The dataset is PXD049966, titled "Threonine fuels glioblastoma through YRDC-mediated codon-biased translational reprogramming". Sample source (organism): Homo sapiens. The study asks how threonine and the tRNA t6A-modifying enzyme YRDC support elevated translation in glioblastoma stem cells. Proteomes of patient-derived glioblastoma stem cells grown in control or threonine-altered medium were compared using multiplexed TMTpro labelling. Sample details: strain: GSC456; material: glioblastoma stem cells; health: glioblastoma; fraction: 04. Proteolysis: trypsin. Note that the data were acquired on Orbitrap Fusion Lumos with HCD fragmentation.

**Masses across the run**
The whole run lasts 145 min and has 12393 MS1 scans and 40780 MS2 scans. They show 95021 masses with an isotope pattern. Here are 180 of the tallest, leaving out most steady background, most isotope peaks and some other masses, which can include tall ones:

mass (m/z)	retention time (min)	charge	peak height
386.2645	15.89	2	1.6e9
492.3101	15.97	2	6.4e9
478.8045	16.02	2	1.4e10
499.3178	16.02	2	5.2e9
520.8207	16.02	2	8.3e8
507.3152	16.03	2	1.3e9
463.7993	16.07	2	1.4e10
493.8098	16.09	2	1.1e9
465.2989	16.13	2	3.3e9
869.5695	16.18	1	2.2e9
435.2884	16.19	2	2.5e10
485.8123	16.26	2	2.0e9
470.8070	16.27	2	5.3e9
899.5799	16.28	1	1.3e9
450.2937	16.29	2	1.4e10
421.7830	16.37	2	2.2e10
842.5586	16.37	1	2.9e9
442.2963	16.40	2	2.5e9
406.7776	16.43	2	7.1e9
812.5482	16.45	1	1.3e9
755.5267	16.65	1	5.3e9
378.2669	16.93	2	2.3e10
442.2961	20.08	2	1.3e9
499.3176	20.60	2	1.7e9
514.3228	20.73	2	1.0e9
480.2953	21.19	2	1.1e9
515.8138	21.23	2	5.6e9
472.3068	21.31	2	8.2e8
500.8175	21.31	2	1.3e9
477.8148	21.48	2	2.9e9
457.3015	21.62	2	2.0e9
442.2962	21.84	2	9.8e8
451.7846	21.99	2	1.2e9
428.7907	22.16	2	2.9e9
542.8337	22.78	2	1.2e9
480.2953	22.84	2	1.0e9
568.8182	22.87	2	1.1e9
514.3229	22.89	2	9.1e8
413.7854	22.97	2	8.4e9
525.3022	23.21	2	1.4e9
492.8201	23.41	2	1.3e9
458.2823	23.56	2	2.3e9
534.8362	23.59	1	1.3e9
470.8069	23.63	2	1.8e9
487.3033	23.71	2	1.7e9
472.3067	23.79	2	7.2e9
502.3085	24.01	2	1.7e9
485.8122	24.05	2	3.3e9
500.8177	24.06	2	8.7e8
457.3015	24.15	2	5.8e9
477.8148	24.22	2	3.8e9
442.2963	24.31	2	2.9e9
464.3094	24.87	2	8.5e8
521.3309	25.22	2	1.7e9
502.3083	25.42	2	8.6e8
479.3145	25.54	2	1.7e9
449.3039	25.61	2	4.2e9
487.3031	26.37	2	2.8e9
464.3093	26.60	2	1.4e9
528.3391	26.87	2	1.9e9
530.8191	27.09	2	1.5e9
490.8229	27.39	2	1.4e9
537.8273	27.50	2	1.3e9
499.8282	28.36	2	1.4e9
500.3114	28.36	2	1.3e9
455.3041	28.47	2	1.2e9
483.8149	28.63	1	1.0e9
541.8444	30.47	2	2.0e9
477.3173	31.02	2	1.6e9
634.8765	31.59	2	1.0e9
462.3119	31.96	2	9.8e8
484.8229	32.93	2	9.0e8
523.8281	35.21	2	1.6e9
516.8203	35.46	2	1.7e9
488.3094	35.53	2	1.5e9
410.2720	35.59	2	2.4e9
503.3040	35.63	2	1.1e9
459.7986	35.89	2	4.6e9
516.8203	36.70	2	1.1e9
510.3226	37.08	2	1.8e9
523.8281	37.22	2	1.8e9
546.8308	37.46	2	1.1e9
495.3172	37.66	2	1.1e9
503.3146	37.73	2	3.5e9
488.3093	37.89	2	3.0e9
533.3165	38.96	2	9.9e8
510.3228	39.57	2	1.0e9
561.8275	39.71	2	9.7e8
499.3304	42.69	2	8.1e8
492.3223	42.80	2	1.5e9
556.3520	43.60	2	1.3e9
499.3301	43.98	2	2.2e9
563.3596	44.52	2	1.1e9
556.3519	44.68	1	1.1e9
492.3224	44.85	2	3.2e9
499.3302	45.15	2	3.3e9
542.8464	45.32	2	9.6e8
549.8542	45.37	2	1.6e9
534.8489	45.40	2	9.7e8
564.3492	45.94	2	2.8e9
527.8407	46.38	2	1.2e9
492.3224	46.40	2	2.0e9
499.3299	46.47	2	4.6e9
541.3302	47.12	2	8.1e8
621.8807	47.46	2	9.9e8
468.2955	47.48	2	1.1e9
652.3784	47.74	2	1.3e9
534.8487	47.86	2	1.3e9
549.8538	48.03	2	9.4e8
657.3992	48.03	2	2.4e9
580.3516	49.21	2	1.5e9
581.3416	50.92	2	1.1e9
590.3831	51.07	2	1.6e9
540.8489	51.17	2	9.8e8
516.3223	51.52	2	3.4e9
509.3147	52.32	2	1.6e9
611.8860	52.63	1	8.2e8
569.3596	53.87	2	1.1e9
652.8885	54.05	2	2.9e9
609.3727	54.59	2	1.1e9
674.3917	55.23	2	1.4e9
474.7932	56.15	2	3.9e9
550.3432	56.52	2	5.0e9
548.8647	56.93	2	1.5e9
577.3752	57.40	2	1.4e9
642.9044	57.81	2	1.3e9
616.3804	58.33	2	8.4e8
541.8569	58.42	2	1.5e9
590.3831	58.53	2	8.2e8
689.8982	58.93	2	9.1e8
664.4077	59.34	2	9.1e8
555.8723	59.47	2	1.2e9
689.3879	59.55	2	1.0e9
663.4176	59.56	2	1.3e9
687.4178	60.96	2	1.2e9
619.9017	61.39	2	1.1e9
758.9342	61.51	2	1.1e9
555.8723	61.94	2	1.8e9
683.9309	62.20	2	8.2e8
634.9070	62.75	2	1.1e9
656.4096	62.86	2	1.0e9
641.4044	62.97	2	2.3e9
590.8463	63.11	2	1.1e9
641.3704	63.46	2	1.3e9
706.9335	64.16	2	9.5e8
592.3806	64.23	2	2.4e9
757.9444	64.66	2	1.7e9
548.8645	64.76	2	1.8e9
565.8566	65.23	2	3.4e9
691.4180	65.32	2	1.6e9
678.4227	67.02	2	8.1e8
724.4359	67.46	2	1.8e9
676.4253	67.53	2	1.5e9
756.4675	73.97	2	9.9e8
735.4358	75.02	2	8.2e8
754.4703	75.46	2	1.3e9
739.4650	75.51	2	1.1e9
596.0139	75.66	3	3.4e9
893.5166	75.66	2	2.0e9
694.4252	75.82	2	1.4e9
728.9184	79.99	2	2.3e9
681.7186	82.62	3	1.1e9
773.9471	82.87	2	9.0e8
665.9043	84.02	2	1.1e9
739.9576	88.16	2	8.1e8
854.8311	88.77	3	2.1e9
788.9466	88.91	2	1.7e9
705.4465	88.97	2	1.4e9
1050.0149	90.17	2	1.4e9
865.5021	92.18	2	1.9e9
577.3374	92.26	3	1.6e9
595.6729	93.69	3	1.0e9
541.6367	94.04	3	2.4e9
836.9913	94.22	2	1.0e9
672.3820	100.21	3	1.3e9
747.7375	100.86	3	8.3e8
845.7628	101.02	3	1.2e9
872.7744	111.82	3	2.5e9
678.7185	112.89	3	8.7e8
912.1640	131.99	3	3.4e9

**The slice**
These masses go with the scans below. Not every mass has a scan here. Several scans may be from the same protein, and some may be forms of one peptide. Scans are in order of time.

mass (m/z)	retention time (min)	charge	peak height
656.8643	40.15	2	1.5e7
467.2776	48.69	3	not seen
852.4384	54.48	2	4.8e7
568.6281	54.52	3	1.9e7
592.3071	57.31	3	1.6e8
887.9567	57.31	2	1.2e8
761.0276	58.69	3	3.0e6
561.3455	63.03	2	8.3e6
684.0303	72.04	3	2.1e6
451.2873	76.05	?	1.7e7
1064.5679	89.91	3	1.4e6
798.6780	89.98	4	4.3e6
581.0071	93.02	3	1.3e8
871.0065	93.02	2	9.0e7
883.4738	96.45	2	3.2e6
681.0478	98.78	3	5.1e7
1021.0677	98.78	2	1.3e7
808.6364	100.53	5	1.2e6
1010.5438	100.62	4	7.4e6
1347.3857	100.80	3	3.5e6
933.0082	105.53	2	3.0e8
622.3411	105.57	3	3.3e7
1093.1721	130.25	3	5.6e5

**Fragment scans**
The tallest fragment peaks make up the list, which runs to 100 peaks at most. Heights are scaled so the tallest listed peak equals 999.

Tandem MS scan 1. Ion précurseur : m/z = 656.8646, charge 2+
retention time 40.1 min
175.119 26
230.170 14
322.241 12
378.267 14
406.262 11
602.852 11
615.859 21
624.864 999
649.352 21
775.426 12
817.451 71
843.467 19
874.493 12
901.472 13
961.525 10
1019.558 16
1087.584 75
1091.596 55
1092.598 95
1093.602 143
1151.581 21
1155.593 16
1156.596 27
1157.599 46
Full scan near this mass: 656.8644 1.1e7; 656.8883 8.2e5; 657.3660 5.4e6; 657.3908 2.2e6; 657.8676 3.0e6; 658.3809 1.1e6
Proposed sequence: [TMTpro]-TM[Oxidation]ASQVSIR
Est. probability: 90%
Other contenders: none
From: Large ribosomal subunit protein mL45 (MRPL45, Q9BRJ2)
Peak labels: 624.864 = prec-CH4SO(2+), 175.119 = y1, 843.467 = y8-CH4SO, 378.267 = a1, 874.493 = b6-CH4SO, 775.426 = b5-CH4SO, 406.262 = b1, 961.525 = b7-CH4SO

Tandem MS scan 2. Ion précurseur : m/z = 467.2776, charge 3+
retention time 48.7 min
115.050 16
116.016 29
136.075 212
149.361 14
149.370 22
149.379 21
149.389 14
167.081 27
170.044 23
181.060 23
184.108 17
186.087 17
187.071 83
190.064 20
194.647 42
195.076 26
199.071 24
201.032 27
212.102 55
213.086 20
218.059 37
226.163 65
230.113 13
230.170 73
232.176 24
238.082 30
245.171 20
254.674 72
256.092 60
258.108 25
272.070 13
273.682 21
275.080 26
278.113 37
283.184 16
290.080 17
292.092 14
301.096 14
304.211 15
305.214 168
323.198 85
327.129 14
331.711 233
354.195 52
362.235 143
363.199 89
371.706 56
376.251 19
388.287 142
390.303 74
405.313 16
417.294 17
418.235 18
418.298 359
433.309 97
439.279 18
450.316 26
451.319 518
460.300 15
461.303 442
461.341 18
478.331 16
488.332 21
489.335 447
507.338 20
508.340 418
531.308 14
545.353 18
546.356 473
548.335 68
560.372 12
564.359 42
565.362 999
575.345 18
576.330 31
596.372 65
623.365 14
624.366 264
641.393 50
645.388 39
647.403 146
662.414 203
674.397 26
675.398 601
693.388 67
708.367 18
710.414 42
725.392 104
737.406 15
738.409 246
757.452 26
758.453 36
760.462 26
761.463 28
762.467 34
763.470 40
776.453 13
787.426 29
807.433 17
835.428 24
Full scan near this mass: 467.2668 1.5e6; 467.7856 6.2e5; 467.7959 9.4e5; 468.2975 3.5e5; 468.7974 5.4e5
Proposed sequence: [TMTpro]-GVYNPNK[TMTpro]
Est. probability: 98%
Other contenders: none
From: Malate dehydrogenase, mitochondrial (MDH2, P40926)
Peak labels: 565.362 = y2, 451.319 = y1, 461.303 = b2, 624.366 = b3, 738.409 = b4, 331.711 = y3(2+), 136.075 = Y immonium, 662.414 = y3, 305.214 = cleaved tag, 362.235 = b1, 433.309 = a2, 323.198 = y3-NH3(2+), 548.335 = y2-NH3, 226.163 = y1(2+), 596.372 = a3, 212.102 = int(NP), 710.414 = a4, 645.388 = y3-NH3, 278.113 = int(YN), 184.108 = int(NP-CO), 283.184 = y2(2+), 776.453 = y4

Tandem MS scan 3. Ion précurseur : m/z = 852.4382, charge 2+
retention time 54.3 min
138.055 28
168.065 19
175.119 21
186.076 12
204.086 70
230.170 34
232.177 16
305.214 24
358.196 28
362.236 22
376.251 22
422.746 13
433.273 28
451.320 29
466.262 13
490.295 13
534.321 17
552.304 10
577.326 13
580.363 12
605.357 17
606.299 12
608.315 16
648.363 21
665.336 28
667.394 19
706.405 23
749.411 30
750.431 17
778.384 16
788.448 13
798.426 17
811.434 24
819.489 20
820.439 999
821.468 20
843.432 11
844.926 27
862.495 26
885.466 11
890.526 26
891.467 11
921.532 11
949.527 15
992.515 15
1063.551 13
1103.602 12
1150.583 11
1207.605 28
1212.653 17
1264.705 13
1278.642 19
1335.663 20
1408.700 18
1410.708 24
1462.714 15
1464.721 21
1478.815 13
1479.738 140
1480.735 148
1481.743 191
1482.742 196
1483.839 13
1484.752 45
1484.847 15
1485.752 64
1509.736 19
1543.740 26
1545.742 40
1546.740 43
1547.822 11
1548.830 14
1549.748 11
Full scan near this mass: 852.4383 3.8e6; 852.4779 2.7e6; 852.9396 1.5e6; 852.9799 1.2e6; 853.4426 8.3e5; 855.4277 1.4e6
Proposed sequence: [TMTpro]-GAGSATLSM[Oxidation]AYAGAR
Est. probability: 90%
Other contenders: none
From: Malate dehydrogenase, mitochondrial (MDH2, P40926)
Peak labels: 820.439 = prec-CH4SO(2+), 749.411 = b6, 433.273 = b2, 1207.605 = y13-CH4SO, 862.495 = b7, 305.214 = cleaved tag, 362.236 = b1, 648.363 = b5, 175.119 = y1, 1278.642 = y14-CH4SO, 778.384 = y8-CH4SO, 608.315 = y6, 949.527 = b8, 992.515 = y10-CH4SO, 490.295 = b3, 1063.551 = y11-CH4SO, 577.326 = b4, 1103.602 = b10-CH4SO, 891.467 = y9-CH4SO, 843.432 = prec-H2O(2+), 1150.583 = y12-CH4SO, 921.532 = a8

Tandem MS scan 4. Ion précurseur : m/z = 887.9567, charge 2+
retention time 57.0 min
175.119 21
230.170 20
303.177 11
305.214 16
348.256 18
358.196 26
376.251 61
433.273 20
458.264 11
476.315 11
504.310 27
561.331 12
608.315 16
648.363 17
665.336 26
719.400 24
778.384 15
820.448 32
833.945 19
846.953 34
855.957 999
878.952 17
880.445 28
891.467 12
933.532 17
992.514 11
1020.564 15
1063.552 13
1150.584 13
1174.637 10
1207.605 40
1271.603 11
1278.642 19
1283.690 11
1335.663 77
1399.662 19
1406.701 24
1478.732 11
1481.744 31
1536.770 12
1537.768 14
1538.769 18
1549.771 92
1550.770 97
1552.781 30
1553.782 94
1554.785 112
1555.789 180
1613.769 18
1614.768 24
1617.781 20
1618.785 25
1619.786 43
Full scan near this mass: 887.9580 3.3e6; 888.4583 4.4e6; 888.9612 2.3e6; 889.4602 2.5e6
Against scan 3, this peptide measures about 71.04 Da heavier. Shared peaks include scan 3's y1 and y6. Shifted by that mass: that scan's b1 to 433.273 (b2 here), b2 to 504.310 (b3 here), b3 to 561.331 (b4 here), b4 to 648.363 (b5 here), b5 to 719.400 (b6 here).
Proposed sequence: [TMTpro]-AGAGSATLSM[Oxidation]AYAGAR
Est. probability: 90%
Other contenders: none
From: Malate dehydrogenase, mitochondrial (MDH2, P40926)
Peak labels: 855.957 = prec-CH4SO(2+), 1335.663 = y15-CH4SO, 376.251 = b1, 1207.605 = y13-CH4SO, 820.448 = b7, 504.310 = b3, 719.400 = b6, 175.119 = y1, 433.273 = b2, 1278.642 = y14-CH4SO, 1399.662 = y15, 348.256 = a1, 933.532 = b8, 878.952 = prec-H2O(2+), 648.363 = b5, 608.315 = y6, 305.214 = cleaved tag, 1020.564 = b9, 778.384 = y8-CH4SO, 1063.552 = y11-CH4SO, 1150.584 = y12-CH4SO, 561.331 = b4, 891.467 = y9-CH4SO, 476.315 = a3, 1271.603 = y13, 992.514 = y10-CH4SO, 303.177 = y3, 1174.637 = b11-CH4SO

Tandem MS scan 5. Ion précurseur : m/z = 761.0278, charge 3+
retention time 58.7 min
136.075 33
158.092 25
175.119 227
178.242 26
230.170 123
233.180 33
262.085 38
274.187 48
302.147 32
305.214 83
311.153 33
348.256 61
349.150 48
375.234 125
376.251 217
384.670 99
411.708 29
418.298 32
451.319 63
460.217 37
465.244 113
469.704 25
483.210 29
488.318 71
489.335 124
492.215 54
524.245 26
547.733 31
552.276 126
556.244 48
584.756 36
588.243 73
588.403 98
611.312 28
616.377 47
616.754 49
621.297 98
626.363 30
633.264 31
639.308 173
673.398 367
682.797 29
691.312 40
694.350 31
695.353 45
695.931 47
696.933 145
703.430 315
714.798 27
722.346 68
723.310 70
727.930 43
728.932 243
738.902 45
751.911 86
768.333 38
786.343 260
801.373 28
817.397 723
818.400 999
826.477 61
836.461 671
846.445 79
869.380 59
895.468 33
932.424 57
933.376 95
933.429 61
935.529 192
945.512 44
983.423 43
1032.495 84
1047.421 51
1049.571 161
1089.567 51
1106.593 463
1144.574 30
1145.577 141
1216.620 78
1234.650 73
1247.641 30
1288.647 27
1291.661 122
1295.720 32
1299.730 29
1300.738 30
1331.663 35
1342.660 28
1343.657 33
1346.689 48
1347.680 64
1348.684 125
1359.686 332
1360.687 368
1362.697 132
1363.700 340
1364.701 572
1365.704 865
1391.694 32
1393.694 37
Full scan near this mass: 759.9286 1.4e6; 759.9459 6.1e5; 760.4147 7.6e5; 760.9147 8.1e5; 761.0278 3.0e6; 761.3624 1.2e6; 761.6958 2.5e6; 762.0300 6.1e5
Proposed sequence: [TMTpro]-C[Carbamidomethyl]SSM[Oxidation]M[Oxidation]NQGNVYGQITVR
Est. probability: 99%
Other contenders: none
From: Large ribosomal subunit protein mL45 (MRPL45, Q9BRJ2)
Peak labels: 836.461 = y7, 1106.593 = y10, 673.398 = y6, 786.343 = b4, 175.119 = y1, 935.529 = y8, 639.308 = b3, 1049.571 = y9, 552.276 = b2, 1348.684 = y12, 375.234 = y3, 465.244 = b1, 621.297 = b3-H2O, 933.376 = b5, 305.214 = cleaved tag, 1234.650 = y11, 488.318 = y4, 722.346 = b4-CH4SO, 869.380 = b5-CH4SO, 1089.567 = y10-NH3, 1047.421 = b6, 274.187 = y2, 349.150 = int(YGQ), 616.377 = y5, 983.423 = b6-CH4SO, 768.333 = b4-H2O, 1331.663 = y12-NH3, 136.075 = Y immonium, 611.312 = a3, 158.092 = y1-NH3
Likely co-fragmented peptide: [TMTpro]-ALVDGPC[Carbamidomethyl]TQVR/2 at m/z 760.41, with 489.335 = b2, 588.403 = b3, 703.430 = b4, 817.397 = y7, 932.424 = y8, 1144.574 = y10

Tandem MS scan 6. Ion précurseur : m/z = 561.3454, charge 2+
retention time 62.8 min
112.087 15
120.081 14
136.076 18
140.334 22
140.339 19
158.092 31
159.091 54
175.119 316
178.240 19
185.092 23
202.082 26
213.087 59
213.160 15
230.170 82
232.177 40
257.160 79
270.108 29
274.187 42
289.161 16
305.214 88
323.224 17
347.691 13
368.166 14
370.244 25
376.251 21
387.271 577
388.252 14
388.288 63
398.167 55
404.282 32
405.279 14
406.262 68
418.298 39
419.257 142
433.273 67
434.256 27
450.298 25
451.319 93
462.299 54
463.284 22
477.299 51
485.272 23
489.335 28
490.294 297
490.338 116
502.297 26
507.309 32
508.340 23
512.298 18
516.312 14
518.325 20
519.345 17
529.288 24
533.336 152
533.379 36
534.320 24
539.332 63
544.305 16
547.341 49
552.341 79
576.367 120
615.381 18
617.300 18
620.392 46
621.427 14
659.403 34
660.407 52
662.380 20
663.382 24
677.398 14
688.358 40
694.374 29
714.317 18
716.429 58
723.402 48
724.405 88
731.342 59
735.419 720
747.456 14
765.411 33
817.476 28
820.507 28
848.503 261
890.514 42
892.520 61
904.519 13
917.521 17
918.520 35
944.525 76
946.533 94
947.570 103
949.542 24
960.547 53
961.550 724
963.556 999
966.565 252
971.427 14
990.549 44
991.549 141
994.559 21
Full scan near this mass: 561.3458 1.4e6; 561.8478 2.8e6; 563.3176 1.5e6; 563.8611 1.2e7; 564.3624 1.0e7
Proposed sequence: [TMTpro]-TTLDIVR
Est. probability: 99%
Other contenders: none
From: Malate dehydrogenase, mitochondrial (MDH2, P40926)
Peak labels: 735.419 = b4, 387.271 = y3, 175.119 = y1, 848.503 = b5, 947.570 = b6, 305.214 = cleaved tag, 552.341 = prec-H2O(2+), 257.160 = y2-NH3, 406.262 = b1, 716.429 = y6, 620.392 = b3, 274.187 = y2, 507.309 = b2, 158.092 = y1-NH3, 820.507 = a5, 502.297 = y4, 370.244 = y3-NH3, 485.272 = y4-NH3, 615.381 = y5, 112.087 = R-NH3 immonium

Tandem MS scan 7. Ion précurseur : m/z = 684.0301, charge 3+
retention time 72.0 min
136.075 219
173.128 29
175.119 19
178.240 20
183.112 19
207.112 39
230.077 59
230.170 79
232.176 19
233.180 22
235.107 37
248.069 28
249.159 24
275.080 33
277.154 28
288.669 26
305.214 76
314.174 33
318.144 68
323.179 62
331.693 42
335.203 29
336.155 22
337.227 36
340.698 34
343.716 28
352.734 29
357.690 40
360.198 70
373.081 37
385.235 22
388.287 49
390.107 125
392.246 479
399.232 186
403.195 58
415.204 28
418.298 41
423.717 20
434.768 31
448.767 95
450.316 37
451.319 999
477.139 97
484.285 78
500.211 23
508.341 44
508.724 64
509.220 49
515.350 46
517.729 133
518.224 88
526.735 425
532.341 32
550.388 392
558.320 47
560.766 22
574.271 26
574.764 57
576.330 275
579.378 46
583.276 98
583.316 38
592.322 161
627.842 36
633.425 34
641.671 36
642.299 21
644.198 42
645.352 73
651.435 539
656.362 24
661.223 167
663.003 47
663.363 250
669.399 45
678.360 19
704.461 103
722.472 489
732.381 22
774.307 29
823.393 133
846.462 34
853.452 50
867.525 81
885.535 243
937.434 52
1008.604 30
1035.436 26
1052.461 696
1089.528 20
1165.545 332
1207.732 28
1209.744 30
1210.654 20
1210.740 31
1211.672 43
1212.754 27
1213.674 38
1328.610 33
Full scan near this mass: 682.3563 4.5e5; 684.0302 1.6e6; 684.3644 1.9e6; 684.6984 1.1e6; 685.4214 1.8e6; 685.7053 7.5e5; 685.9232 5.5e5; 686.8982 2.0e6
Proposed sequence: [TMTpro]-SPSSC[Carbamidomethyl]NDLYATVK[TMTpro]
Est. probability: 99%
Other contenders: none
From: Phosphoprotein associated with glycosphingolipid-enriched microdomains 1 (PAG1, Q9NWQ8)
Peak labels: 451.319 = y1, 1052.461 = b7, 651.435 = y3, 722.472 = y4, 392.246 = b1, 550.388 = y2, 1165.545 = b8, 576.330 = b3, 663.363 = b4, 885.535 = y5, 136.075 = Y immonium, 661.223 = int(PSSC[Carbamidomethyl]ND), 823.393 = b5, 390.107 = int(C[Carbamidomethyl]ND), 704.461 = y4-H2O, 477.139 = int(SC[Carbamidomethyl]ND), 867.525 = y5-H2O, 305.214 = cleaved tag, 645.352 = b4-H2O, 318.144 = int(YAT-H2O), 230.077 = int(ND), 937.434 = b6, 558.320 = b3-H2O, 207.112 = int(YA-CO), 235.107 = int(YA), 633.425 = y3-H2O, 1328.610 = b9, 275.080 = int(C[Carbamidomethyl]N), 352.734 = y4-H2O(2+), 277.154 = int(LY), 248.069 = int(SC[Carbamidomethyl]), 1035.436 = b7-NH3, 249.159 = int(LY-CO), 336.155 = int(YAT), 1210.654 = y8-NH3, 678.360 = prec-NH3(3+)

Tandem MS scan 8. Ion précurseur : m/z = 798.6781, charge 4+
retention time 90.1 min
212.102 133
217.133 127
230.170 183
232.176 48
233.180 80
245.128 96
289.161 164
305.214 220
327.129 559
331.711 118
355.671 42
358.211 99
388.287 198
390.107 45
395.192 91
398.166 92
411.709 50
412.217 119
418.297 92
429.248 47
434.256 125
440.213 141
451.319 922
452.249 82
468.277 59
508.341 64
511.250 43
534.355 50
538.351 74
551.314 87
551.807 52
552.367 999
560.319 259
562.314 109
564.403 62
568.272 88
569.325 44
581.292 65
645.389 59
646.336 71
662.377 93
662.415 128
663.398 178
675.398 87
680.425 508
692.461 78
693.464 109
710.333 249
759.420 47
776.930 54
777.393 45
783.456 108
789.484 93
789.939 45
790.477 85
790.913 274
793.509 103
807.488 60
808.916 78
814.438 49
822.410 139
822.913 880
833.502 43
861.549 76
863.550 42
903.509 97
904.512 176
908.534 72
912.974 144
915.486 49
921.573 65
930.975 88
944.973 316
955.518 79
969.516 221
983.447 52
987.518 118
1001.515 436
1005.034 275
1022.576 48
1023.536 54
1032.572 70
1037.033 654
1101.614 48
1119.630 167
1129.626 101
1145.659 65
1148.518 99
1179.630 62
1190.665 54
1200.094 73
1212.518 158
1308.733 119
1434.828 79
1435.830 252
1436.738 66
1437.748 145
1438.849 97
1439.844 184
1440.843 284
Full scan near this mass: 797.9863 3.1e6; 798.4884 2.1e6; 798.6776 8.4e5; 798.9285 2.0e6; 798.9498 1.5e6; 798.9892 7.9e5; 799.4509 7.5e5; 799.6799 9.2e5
Proposed sequence: [TMTpro]-M[Oxidation]EEIC[Carbamidomethyl]GGDK[TMTpro]PFLAPNDLQTK[TMTpro]
Est. probability: 99%
Other contenders: none
From: Atlastin-1 (ATL1, Q8WXF7)
Peak labels: 552.367 = y2, 451.319 = y1, 822.913 = b9(2+), 1037.033 = b13(2+), 327.129 = int(PND), 680.425 = y3, 1001.515 = b12(2+), 944.973 = b11(2+), 560.319 = y7(2+), 710.333 = b3, 305.214 = cleaved tag, 663.398 = y3-NH3, 1119.630 = y7, 1212.518 = b8, 440.213 = int(PNDL), 212.102 = int(PN), 662.415 = y3-H2O, 217.133 = int(PF-CO), 331.711 = y3-H2O(2+), 793.509 = y4, 1148.518 = b8-CH4SO, 358.211 = int(PFL), 245.128 = int(PF), 662.377 = int(GGDK[TMTpro]), 398.166 = int(APND), 568.272 = int(PNDLQ), 551.314 = y7-H2O(2+), 452.249 = b1, 1200.094 = b16(2+), 908.534 = y5, 646.336 = b3-CH4SO, 581.292 = b2, 645.389 = int(DK[TMTpro]P), 1190.665 = y8, 983.447 = b5, 551.807 = y7-NH3(2+), 534.355 = y2-H2O, 1101.614 = y7-H2O, 1022.576 = y6, 429.248 = int(PFLA), 759.420 = b4-CH4SO, 390.107 = int(C[Carbamidomethyl]GGD)

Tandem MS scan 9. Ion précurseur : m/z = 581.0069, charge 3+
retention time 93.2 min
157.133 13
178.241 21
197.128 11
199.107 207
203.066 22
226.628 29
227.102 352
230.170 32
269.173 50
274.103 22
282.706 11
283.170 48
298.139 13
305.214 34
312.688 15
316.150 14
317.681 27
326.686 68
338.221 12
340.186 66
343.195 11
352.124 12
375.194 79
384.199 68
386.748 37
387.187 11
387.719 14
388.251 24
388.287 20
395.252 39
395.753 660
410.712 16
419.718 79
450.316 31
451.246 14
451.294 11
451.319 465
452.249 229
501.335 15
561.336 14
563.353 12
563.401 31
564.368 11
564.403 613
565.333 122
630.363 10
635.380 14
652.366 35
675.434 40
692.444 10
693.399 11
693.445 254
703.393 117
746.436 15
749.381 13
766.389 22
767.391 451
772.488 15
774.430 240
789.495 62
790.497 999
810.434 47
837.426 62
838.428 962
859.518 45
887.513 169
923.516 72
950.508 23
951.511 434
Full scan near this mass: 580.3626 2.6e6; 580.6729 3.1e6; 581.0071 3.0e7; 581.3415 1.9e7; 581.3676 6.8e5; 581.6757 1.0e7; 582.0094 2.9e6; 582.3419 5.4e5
Proposed sequence: [TMTpro]-M[Oxidation]ISDAIPELK[TMTpro]
Est. probability: 99%
Other contenders: none
From: Malate dehydrogenase, mitochondrial (MDH2, P40926)
Peak labels: 790.497 = y4, 838.428 = b5, 395.753 = y4(2+), 564.403 = y2, 451.319 = y1, 767.391 = b4, 951.511 = b6, 227.102 = int(PE), 693.445 = y3, 774.430 = b5-CH4SO, 452.249 = b1, 199.107 = int(PE-CO), 887.513 = b6-CH4SO, 565.333 = b2, 703.393 = b4-CH4SO, 923.516 = a6, 340.186 = int(IPE), 810.434 = a5, 675.434 = y3-H2O, 386.748 = y4-H2O(2+), 652.366 = b3, 305.214 = cleaved tag, 203.066 = int(SD), 274.103 = int(SDA), 501.335 = b2-CH4SO, 772.488 = y4-H2O, 316.150 = int(ISD), 749.381 = b4-H2O, 298.139 = int(ISD-H2O), 338.221 = y3-H2O(2+), 282.706 = y2(2+), 387.187 = int(ISDA)

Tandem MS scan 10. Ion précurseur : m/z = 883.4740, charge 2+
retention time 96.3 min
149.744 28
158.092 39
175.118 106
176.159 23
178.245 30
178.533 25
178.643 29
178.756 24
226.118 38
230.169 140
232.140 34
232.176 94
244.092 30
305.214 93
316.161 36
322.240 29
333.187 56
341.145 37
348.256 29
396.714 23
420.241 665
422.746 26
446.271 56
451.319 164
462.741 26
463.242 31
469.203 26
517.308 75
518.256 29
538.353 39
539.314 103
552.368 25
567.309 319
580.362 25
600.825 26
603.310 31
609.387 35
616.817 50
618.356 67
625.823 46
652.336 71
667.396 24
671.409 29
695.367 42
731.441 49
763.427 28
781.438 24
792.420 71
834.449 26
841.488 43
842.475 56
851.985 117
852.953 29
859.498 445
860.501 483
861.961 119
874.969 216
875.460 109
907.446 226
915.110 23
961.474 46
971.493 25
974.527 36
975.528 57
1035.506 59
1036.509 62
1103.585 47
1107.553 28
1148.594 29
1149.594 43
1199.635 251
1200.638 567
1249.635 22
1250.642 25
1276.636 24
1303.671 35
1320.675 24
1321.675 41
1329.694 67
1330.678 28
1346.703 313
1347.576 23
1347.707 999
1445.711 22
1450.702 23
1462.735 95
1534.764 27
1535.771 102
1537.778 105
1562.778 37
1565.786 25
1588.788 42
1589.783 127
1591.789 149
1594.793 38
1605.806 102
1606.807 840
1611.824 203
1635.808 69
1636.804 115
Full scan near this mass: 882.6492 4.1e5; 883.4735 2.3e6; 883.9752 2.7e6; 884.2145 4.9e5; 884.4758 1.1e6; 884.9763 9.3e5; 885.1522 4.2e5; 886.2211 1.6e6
Proposed sequence: [TMTpro]-DFPQDQLTALTGR
Est. probability: 99%
Other contenders: none
From: Malate dehydrogenase, mitochondrial (MDH2, P40926)
Peak labels: 420.241 = b1, 860.501 = y8+i, 859.498 = y8, 567.309 = b2, 1346.703 = y12, 1199.635 = y11, 907.446 = b5, 175.118 = y1, 539.314 = a2, 305.214 = cleaved tag, 517.308 = y5, 792.420 = b4, 618.356 = y6, 1036.509 = b6+i, 1035.506 = b6, 333.187 = y3, 446.271 = y4, 842.475 = y8-NH3, 731.441 = y7, 841.488 = y8-H2O, 158.092 = y1-NH3, 341.145 = int(PQD), 316.161 = y3-NH3, 974.527 = y9, 232.140 = y2, 1148.594 = b7, 469.203 = int(PQDQ), 1250.642 = b8+i, 1320.675 = b9, 1249.635 = b8

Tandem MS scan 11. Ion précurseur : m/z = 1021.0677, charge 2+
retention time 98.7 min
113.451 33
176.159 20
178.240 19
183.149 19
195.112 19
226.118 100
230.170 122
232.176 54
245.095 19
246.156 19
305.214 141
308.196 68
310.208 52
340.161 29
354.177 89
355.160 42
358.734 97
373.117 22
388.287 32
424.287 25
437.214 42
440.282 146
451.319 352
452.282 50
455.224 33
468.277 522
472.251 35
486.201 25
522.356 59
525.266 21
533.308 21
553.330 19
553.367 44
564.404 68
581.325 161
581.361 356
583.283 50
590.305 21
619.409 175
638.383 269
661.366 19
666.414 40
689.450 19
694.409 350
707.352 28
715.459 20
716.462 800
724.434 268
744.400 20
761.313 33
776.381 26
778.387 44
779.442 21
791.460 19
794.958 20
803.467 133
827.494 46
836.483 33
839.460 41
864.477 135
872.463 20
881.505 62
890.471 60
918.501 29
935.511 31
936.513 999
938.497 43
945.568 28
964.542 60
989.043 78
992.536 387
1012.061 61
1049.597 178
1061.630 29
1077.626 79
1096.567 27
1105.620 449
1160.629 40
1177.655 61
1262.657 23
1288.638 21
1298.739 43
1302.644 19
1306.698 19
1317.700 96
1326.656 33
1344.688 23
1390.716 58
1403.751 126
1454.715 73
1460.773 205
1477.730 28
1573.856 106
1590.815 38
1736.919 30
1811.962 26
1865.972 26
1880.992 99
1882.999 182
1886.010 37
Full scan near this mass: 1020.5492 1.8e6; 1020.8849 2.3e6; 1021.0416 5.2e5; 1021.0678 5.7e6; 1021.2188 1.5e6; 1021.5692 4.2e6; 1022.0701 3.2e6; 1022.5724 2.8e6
Proposed sequence: [TMTpro]-YLGPEQLPDC[Carbamidomethyl]LK[TMTpro]
Est. probability: 99%
Other contenders: none
From: Malate dehydrogenase, mitochondrial (MDH2, P40926)
Peak labels: 936.513 = y5, 468.277 = b1, 1105.620 = b7, 992.536 = b6, 581.361 = b2, 451.319 = y1, 638.383 = b3, 724.434 = y3, 1460.773 = y10, 1049.597 = y6, 440.282 = a1, 305.214 = cleaved tag, 864.477 = b5, 1403.751 = y9, 1573.856 = y11, 1317.700 = b9, 1077.626 = a7, 564.404 = y2, 1012.061 = prec-H2O(2+), 1177.655 = y7, 964.542 = a6, 553.367 = a2, 355.160 = int(PEQ), 839.460 = y4, 1160.629 = y7-NH3, 1590.815 = b11, 836.483 = a5, 918.501 = y5-H2O, 1477.730 = b10, 486.201 = int(LPDC[Carbamidomethyl]), 373.117 = int(PDC[Carbamidomethyl]), 1306.698 = y8

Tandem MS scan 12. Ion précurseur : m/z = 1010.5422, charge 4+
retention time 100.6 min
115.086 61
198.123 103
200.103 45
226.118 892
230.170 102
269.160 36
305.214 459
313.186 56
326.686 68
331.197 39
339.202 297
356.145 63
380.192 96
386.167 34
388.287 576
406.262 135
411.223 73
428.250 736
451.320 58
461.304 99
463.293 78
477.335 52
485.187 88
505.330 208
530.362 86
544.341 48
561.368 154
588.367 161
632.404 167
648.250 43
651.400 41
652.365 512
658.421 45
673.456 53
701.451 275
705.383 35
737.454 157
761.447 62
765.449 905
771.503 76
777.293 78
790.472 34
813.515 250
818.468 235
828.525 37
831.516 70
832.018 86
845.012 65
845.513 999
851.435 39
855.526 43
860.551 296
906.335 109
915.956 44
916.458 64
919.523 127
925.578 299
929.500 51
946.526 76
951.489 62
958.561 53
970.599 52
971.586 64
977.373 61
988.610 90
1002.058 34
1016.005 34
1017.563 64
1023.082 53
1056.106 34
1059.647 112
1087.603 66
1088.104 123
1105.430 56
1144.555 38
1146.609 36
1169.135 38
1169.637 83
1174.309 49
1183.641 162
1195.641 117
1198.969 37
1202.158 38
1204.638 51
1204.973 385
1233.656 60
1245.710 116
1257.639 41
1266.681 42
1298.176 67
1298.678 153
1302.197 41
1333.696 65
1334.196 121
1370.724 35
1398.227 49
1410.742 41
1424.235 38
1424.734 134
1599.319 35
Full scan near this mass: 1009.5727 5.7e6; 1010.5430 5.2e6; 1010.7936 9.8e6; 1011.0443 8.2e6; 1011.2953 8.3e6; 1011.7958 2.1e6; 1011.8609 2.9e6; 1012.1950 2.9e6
Proposed sequence: [TMTpro]-TVM[Oxidation]IPGPQLK[TMTpro]PEEEYEEAQGEAQK[TMTpro]PQLA
Est. probability: 99%
Other contenders: none
From: Large ribosomal subunit protein mL45 (MRPL45, Q9BRJ2)
Peak labels: 845.513 = b10(2+), 765.449 = b4, 428.250 = y4, 652.365 = b3, 305.214 = cleaved tag, 925.578 = int(PGPQLK[TMTpro]), 339.202 = int(PQL), 860.551 = y5, 701.451 = b4-CH4SO, 505.330 = b2, 632.404 = int(AQK[TMTpro]), 588.367 = b3-CH4SO, 737.454 = a4, 1298.678 = b17(2+)+i, 406.262 = b1, 919.523 = b6, 1088.104 = b14(2+)+i, 1334.196 = b18(2+)+i, 1245.710 = y9, 1059.647 = y7, 380.192 = int(PGPQ), 988.610 = y6, 485.187 = int(PEEE), 1169.637 = b15(2+)+i, 777.293 = int(PEEEYE), 771.503 = int(PQLK[TMTpro]), 411.223 = y4-NH3, 1298.176 = b17(2+), 1087.603 = b14(2+), 1333.696 = b18(2+), 971.586 = y6-NH3, 356.145 = int(PEE), 761.447 = int(EAQK[TMTpro]), 1233.656 = b16(2+), 313.186 = y3-H2O, 958.561 = b12(2+), 1023.082 = b13(2+), 477.335 = a2, 1204.638 = b24(3+), 658.421 = int(QK[TMTpro]P), 648.250 = int(PEEEY), 855.526 = b6-CH4SO, 331.197 = y3, 1169.135 = b15(2+), 386.167 = int(EAQG)

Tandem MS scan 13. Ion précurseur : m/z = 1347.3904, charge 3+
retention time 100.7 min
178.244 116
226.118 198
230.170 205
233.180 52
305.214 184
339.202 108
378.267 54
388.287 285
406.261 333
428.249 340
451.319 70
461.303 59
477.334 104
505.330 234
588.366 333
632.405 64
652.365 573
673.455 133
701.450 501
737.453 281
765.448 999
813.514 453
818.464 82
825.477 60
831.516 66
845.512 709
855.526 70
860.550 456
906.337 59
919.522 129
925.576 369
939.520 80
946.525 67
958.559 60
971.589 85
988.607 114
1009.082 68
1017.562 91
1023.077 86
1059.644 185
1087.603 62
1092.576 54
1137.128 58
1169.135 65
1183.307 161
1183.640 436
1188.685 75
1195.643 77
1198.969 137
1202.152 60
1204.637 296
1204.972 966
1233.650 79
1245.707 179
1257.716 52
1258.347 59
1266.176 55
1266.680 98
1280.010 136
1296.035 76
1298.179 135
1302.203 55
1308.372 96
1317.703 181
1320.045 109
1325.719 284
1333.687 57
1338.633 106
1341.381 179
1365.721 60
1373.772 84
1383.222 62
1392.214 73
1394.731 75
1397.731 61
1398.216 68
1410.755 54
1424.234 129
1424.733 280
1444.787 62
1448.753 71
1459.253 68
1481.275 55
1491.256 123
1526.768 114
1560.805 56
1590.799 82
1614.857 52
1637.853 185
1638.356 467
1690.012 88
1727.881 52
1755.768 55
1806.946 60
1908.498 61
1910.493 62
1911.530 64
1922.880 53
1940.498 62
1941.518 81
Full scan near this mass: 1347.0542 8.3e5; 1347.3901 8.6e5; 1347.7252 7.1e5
Proposed sequence: [TMTpro]-TVM[Oxidation]IPGPQLK[TMTpro]PEEEYEEAQ[Deamidated]GEAQK[TMTpro]PQLA
Est. probability: 45%
Other contenders: [TMTpro]-TVM[Oxidation]IPGPQLK[TMTpro]PEEEYEEAQGEAQK[TMTpro]PQLA at M+1 45%
Deamidation and a 13C precursor both add about 1 Da.
From: Large ribosomal subunit protein mL45 (MRPL45, Q9BRJ2)
Peak labels for the first candidate: 765.448 = b4, 845.512 = b10(2+), 652.365 = b3, 701.450 = b4-CH4SO, 1638.356 = y24(2+), 860.550 = y5, 925.576 = int(PGPQLK[TMTpro]), 428.249 = y4, 406.261 = b1, 588.366 = b3-CH4SO, 737.453 = a4, 505.330 = b2, 226.118 = int(PQ), 1059.644 = y7, 305.214 = cleaved tag, 1341.381 = prec-H2O(3+), 1245.707 = y9, 1298.179 = b17(2+), 919.522 = b6, 1491.256 = b21(2+), 1526.768 = b22(2+), 988.607 = y6, 339.202 = int(PQL), 477.334 = a2, 1690.012 = b10, 1023.077 = b13(2+), 971.589 = y6-NH3, 1590.799 = b23(2+), 1233.650 = b16(2+), 1188.685 = y8, 1392.214 = y19(2+), 1448.753 = y20(2+), 855.526 = b6-CH4SO, 1398.216 = b19(2+), 1169.135 = b15(2+), 632.405 = int(AQK[TMTpro]), 1087.603 = b14(2+), 1910.493 = b26-H2O(2+), 958.559 = b12(2+), 1806.946 = b24(2+), 1333.687 = b18(2+), 378.267 = a1, 1257.716 = b9

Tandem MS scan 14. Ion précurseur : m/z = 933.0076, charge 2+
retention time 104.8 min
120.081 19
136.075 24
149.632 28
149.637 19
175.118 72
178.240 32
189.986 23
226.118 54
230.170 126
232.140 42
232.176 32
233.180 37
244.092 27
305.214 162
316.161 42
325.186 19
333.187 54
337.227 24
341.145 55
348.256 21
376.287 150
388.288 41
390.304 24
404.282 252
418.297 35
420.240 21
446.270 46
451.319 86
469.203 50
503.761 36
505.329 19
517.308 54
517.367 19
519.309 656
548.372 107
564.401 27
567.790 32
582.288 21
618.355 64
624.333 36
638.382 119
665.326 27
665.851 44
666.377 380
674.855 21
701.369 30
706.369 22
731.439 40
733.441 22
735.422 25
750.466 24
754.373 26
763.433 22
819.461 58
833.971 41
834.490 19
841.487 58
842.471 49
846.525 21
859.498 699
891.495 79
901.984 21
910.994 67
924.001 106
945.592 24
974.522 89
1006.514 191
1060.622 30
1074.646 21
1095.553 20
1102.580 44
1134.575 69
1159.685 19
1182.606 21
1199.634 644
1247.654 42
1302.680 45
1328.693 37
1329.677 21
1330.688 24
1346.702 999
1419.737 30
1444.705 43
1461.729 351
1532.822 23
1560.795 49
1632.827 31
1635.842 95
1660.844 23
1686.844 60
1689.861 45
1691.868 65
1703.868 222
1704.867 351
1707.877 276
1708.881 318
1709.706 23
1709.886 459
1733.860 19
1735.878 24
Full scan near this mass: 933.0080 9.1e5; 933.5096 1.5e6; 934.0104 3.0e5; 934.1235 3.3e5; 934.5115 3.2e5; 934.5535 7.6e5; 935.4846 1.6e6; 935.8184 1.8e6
Compared with scan 10, the neutral mass is about 99.07 Da heavier. Recurring here: scan 10's y4, y5, y6, y7, y8, y9, y11 and y12. Moved by the same mass: scan 10's b1 to 519.309 (b2 here), b2 to 666.377 (b3 here), b4 to 891.495 (b5 here), b5 to 1006.514 (b6 here), b6 to 1134.575 (b7 here).
Proposed sequence: [TMTpro]-VDFPQDQLTALTGR
Est. probability: 99%
Other contenders: none
From: Malate dehydrogenase, mitochondrial (MDH2, P40926)
Peak labels: 1346.702 = y12, 859.498 = y8, 519.309 = b2, 1199.634 = y11, 666.377 = b3, 1461.729 = y13, 404.282 = b1, 1006.514 = b6, 305.214 = cleaved tag, 376.287 = a1, 638.382 = a3, 924.001 = prec-H2O(2+), 974.522 = y9, 891.495 = b5, 175.118 = y1, 1134.575 = b7, 618.355 = y6, 841.487 = y8-H2O, 341.145 = int(PQD), 333.187 = y3, 226.118 = int(PQ), 517.308 = y5, 469.203 = int(PQDQ), 842.471 = y8-NH3, 446.270 = y4, 1102.580 = y10, 1444.705 = y13-NH3, 316.161 = y3-NH3, 1247.654 = b8, 232.140 = y2, 731.439 = y7, 1328.693 = y12-H2O, 1419.737 = b10, 244.092 = int(QD), 1330.688 = b9-H2O, 1532.822 = b11, 763.433 = b4, 1182.606 = y11-NH3, 1329.677 = y12-NH3, 582.288 = int(PQDQL), 120.081 = F immonium

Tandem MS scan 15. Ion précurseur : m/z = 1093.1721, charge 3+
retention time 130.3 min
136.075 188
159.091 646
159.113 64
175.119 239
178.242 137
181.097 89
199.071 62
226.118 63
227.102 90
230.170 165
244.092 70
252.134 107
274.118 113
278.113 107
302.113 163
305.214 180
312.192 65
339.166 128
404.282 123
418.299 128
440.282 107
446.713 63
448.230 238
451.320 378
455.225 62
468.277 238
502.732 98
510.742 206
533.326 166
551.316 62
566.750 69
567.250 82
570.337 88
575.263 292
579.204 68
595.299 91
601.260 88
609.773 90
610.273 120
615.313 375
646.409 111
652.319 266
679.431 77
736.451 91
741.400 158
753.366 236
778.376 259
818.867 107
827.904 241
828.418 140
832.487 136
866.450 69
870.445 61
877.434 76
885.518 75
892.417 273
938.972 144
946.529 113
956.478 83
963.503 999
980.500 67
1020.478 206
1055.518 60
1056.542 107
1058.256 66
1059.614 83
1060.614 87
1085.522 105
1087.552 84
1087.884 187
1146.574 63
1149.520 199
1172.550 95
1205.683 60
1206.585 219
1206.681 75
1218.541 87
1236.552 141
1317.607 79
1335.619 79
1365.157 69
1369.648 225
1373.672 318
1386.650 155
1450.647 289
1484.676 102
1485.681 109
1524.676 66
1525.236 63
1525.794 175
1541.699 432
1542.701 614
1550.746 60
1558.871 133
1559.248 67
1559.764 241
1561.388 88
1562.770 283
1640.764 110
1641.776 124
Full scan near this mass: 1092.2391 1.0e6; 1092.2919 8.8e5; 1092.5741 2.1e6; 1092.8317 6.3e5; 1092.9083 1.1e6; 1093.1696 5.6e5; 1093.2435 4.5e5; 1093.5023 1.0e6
Proposed sequence: [TMTpro]-YM[Oxidation]YNQESVDWVGDYNEPLTGFSWR at M+1
Est. probability: 99%
Other contenders: none
From: Atlastin-1 (ATL1, Q8WXF7)
Peak labels: 963.503 = y8, 159.091 = W immonium, 1542.701 = y13+i, 1541.699 = y13, 615.313 = b2, 1450.647 = b9, 892.417 = b4, 652.319 = y5, 778.376 = b3, 175.119 = y1, 468.277 = b1, 448.230 = y3, 753.366 = y6, 1369.648 = y11, 1206.585 = y10, 1020.478 = b5, 1149.520 = b6, 136.075 = Y immonium, 305.214 = cleaved tag, 302.113 = int(DW), 1386.650 = b9-CH4SO, 1236.552 = b7, 828.418 = b4-CH4SO, 1641.776 = y14+i, 274.118 = int(SW), 1640.764 = y14, 1485.681 = y12+i, 278.113 = int(YN), 440.282 = a1, 1085.522 = b6-CH4SO, 1484.676 = y12, 1172.550 = b7-CH4SO, 595.299 = y4, 227.102 = int(EP), 1218.541 = b7-H2O, 956.478 = b5-CH4SO, 1335.619 = b8, 1317.607 = b8-H2O, 244.092 = int(NE), 866.450 = y7, 1524.676 = y13-NH3, 312.192 = int(PLT), 551.316 = b2-CH4SO

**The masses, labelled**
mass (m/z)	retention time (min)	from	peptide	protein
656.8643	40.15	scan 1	[TMTpro]-TM[Oxidation]ASQVSIR	MRPL45
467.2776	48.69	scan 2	[TMTpro]-GVYNPNK[TMTpro]	MDH2
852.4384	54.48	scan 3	[TMTpro]-GAGSATLSM[Oxidation]AYAGAR	MDH2
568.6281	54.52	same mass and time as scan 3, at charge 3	[TMTpro]-GAGSATLSM[Oxidation]AYAGAR	MDH2
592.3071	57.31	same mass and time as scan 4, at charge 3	[TMTpro]-AGAGSATLSM[Oxidation]AYAGAR	MDH2
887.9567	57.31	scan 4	[TMTpro]-AGAGSATLSM[Oxidation]AYAGAR	MDH2
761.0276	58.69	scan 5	[TMTpro]-C[Carbamidomethyl]SSM[Oxidation]M[Oxidation]NQGNVYGQITVR	MRPL45
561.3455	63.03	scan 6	[TMTpro]-TTLDIVR	MDH2
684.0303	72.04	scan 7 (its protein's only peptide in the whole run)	[TMTpro]-SPSSC[Carbamidomethyl]NDLYATVK[TMTpro]	PAG1 (rests on one peptide)
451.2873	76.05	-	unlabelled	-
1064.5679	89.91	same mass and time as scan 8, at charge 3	[TMTpro]-M[Oxidation]EEIC[Carbamidomethyl]GGDK[TMTpro]PFLAPNDLQTK[TMTpro]	ATL1
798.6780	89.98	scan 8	[TMTpro]-M[Oxidation]EEIC[Carbamidomethyl]GGDK[TMTpro]PFLAPNDLQTK[TMTpro]	ATL1
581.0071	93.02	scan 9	[TMTpro]-M[Oxidation]ISDAIPELK[TMTpro]	MDH2
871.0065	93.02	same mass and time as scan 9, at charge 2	[TMTpro]-M[Oxidation]ISDAIPELK[TMTpro]	MDH2
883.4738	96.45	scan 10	[TMTpro]-DFPQDQLTALTGR	MDH2
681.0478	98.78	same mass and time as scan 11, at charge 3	[TMTpro]-YLGPEQLPDC[Carbamidomethyl]LK[TMTpro]	MDH2
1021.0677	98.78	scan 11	[TMTpro]-YLGPEQLPDC[Carbamidomethyl]LK[TMTpro]	MDH2
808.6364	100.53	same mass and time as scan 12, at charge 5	[TMTpro]-TVM[Oxidation]IPGPQLK[TMTpro]PEEEYEEAQGEAQK[TMTpro]PQLA	MRPL45
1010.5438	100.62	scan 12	[TMTpro]-TVM[Oxidation]IPGPQLK[TMTpro]PEEEYEEAQGEAQK[TMTpro]PQLA	MRPL45
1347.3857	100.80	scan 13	[TMTpro]-TVM[Oxidation]IPGPQLK[TMTpro]PEEEYEEAQ[Deamidated]GEAQK[TMTpro]PQLA (uncertain)	MRPL45
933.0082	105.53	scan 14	[TMTpro]-VDFPQDQLTALTGR	MDH2
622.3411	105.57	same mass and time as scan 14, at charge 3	[TMTpro]-VDFPQDQLTALTGR	MDH2
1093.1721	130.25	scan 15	[TMTpro]-YM[Oxidation]YNQESVDWVGDYNEPLTGFSWR at M+1	ATL1

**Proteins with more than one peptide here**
- Scans 1, 5, 12 and 13: 3 peptides of Large ribosomal subunit protein mL45 (MRPL45, Q9BRJ2). These scans cover residues 115-123, 199-215 and 279-306 of its 306 residues.
- Scans 2, 3, 4, 6, 9, 10, 11 and 14: 8 peptides of Malate dehydrogenase, mitochondrial (MDH2, P40926). These scans cover residues 80-91, 159-165, 170-176, 216-229, 242-257 and 315-324 of its 338 residues.
- Scans 8 and 15: 2 peptides of Atlastin-1 (ATL1, Q8WXF7). These scans cover residues 90-113 and 371-390 of its 558 residues.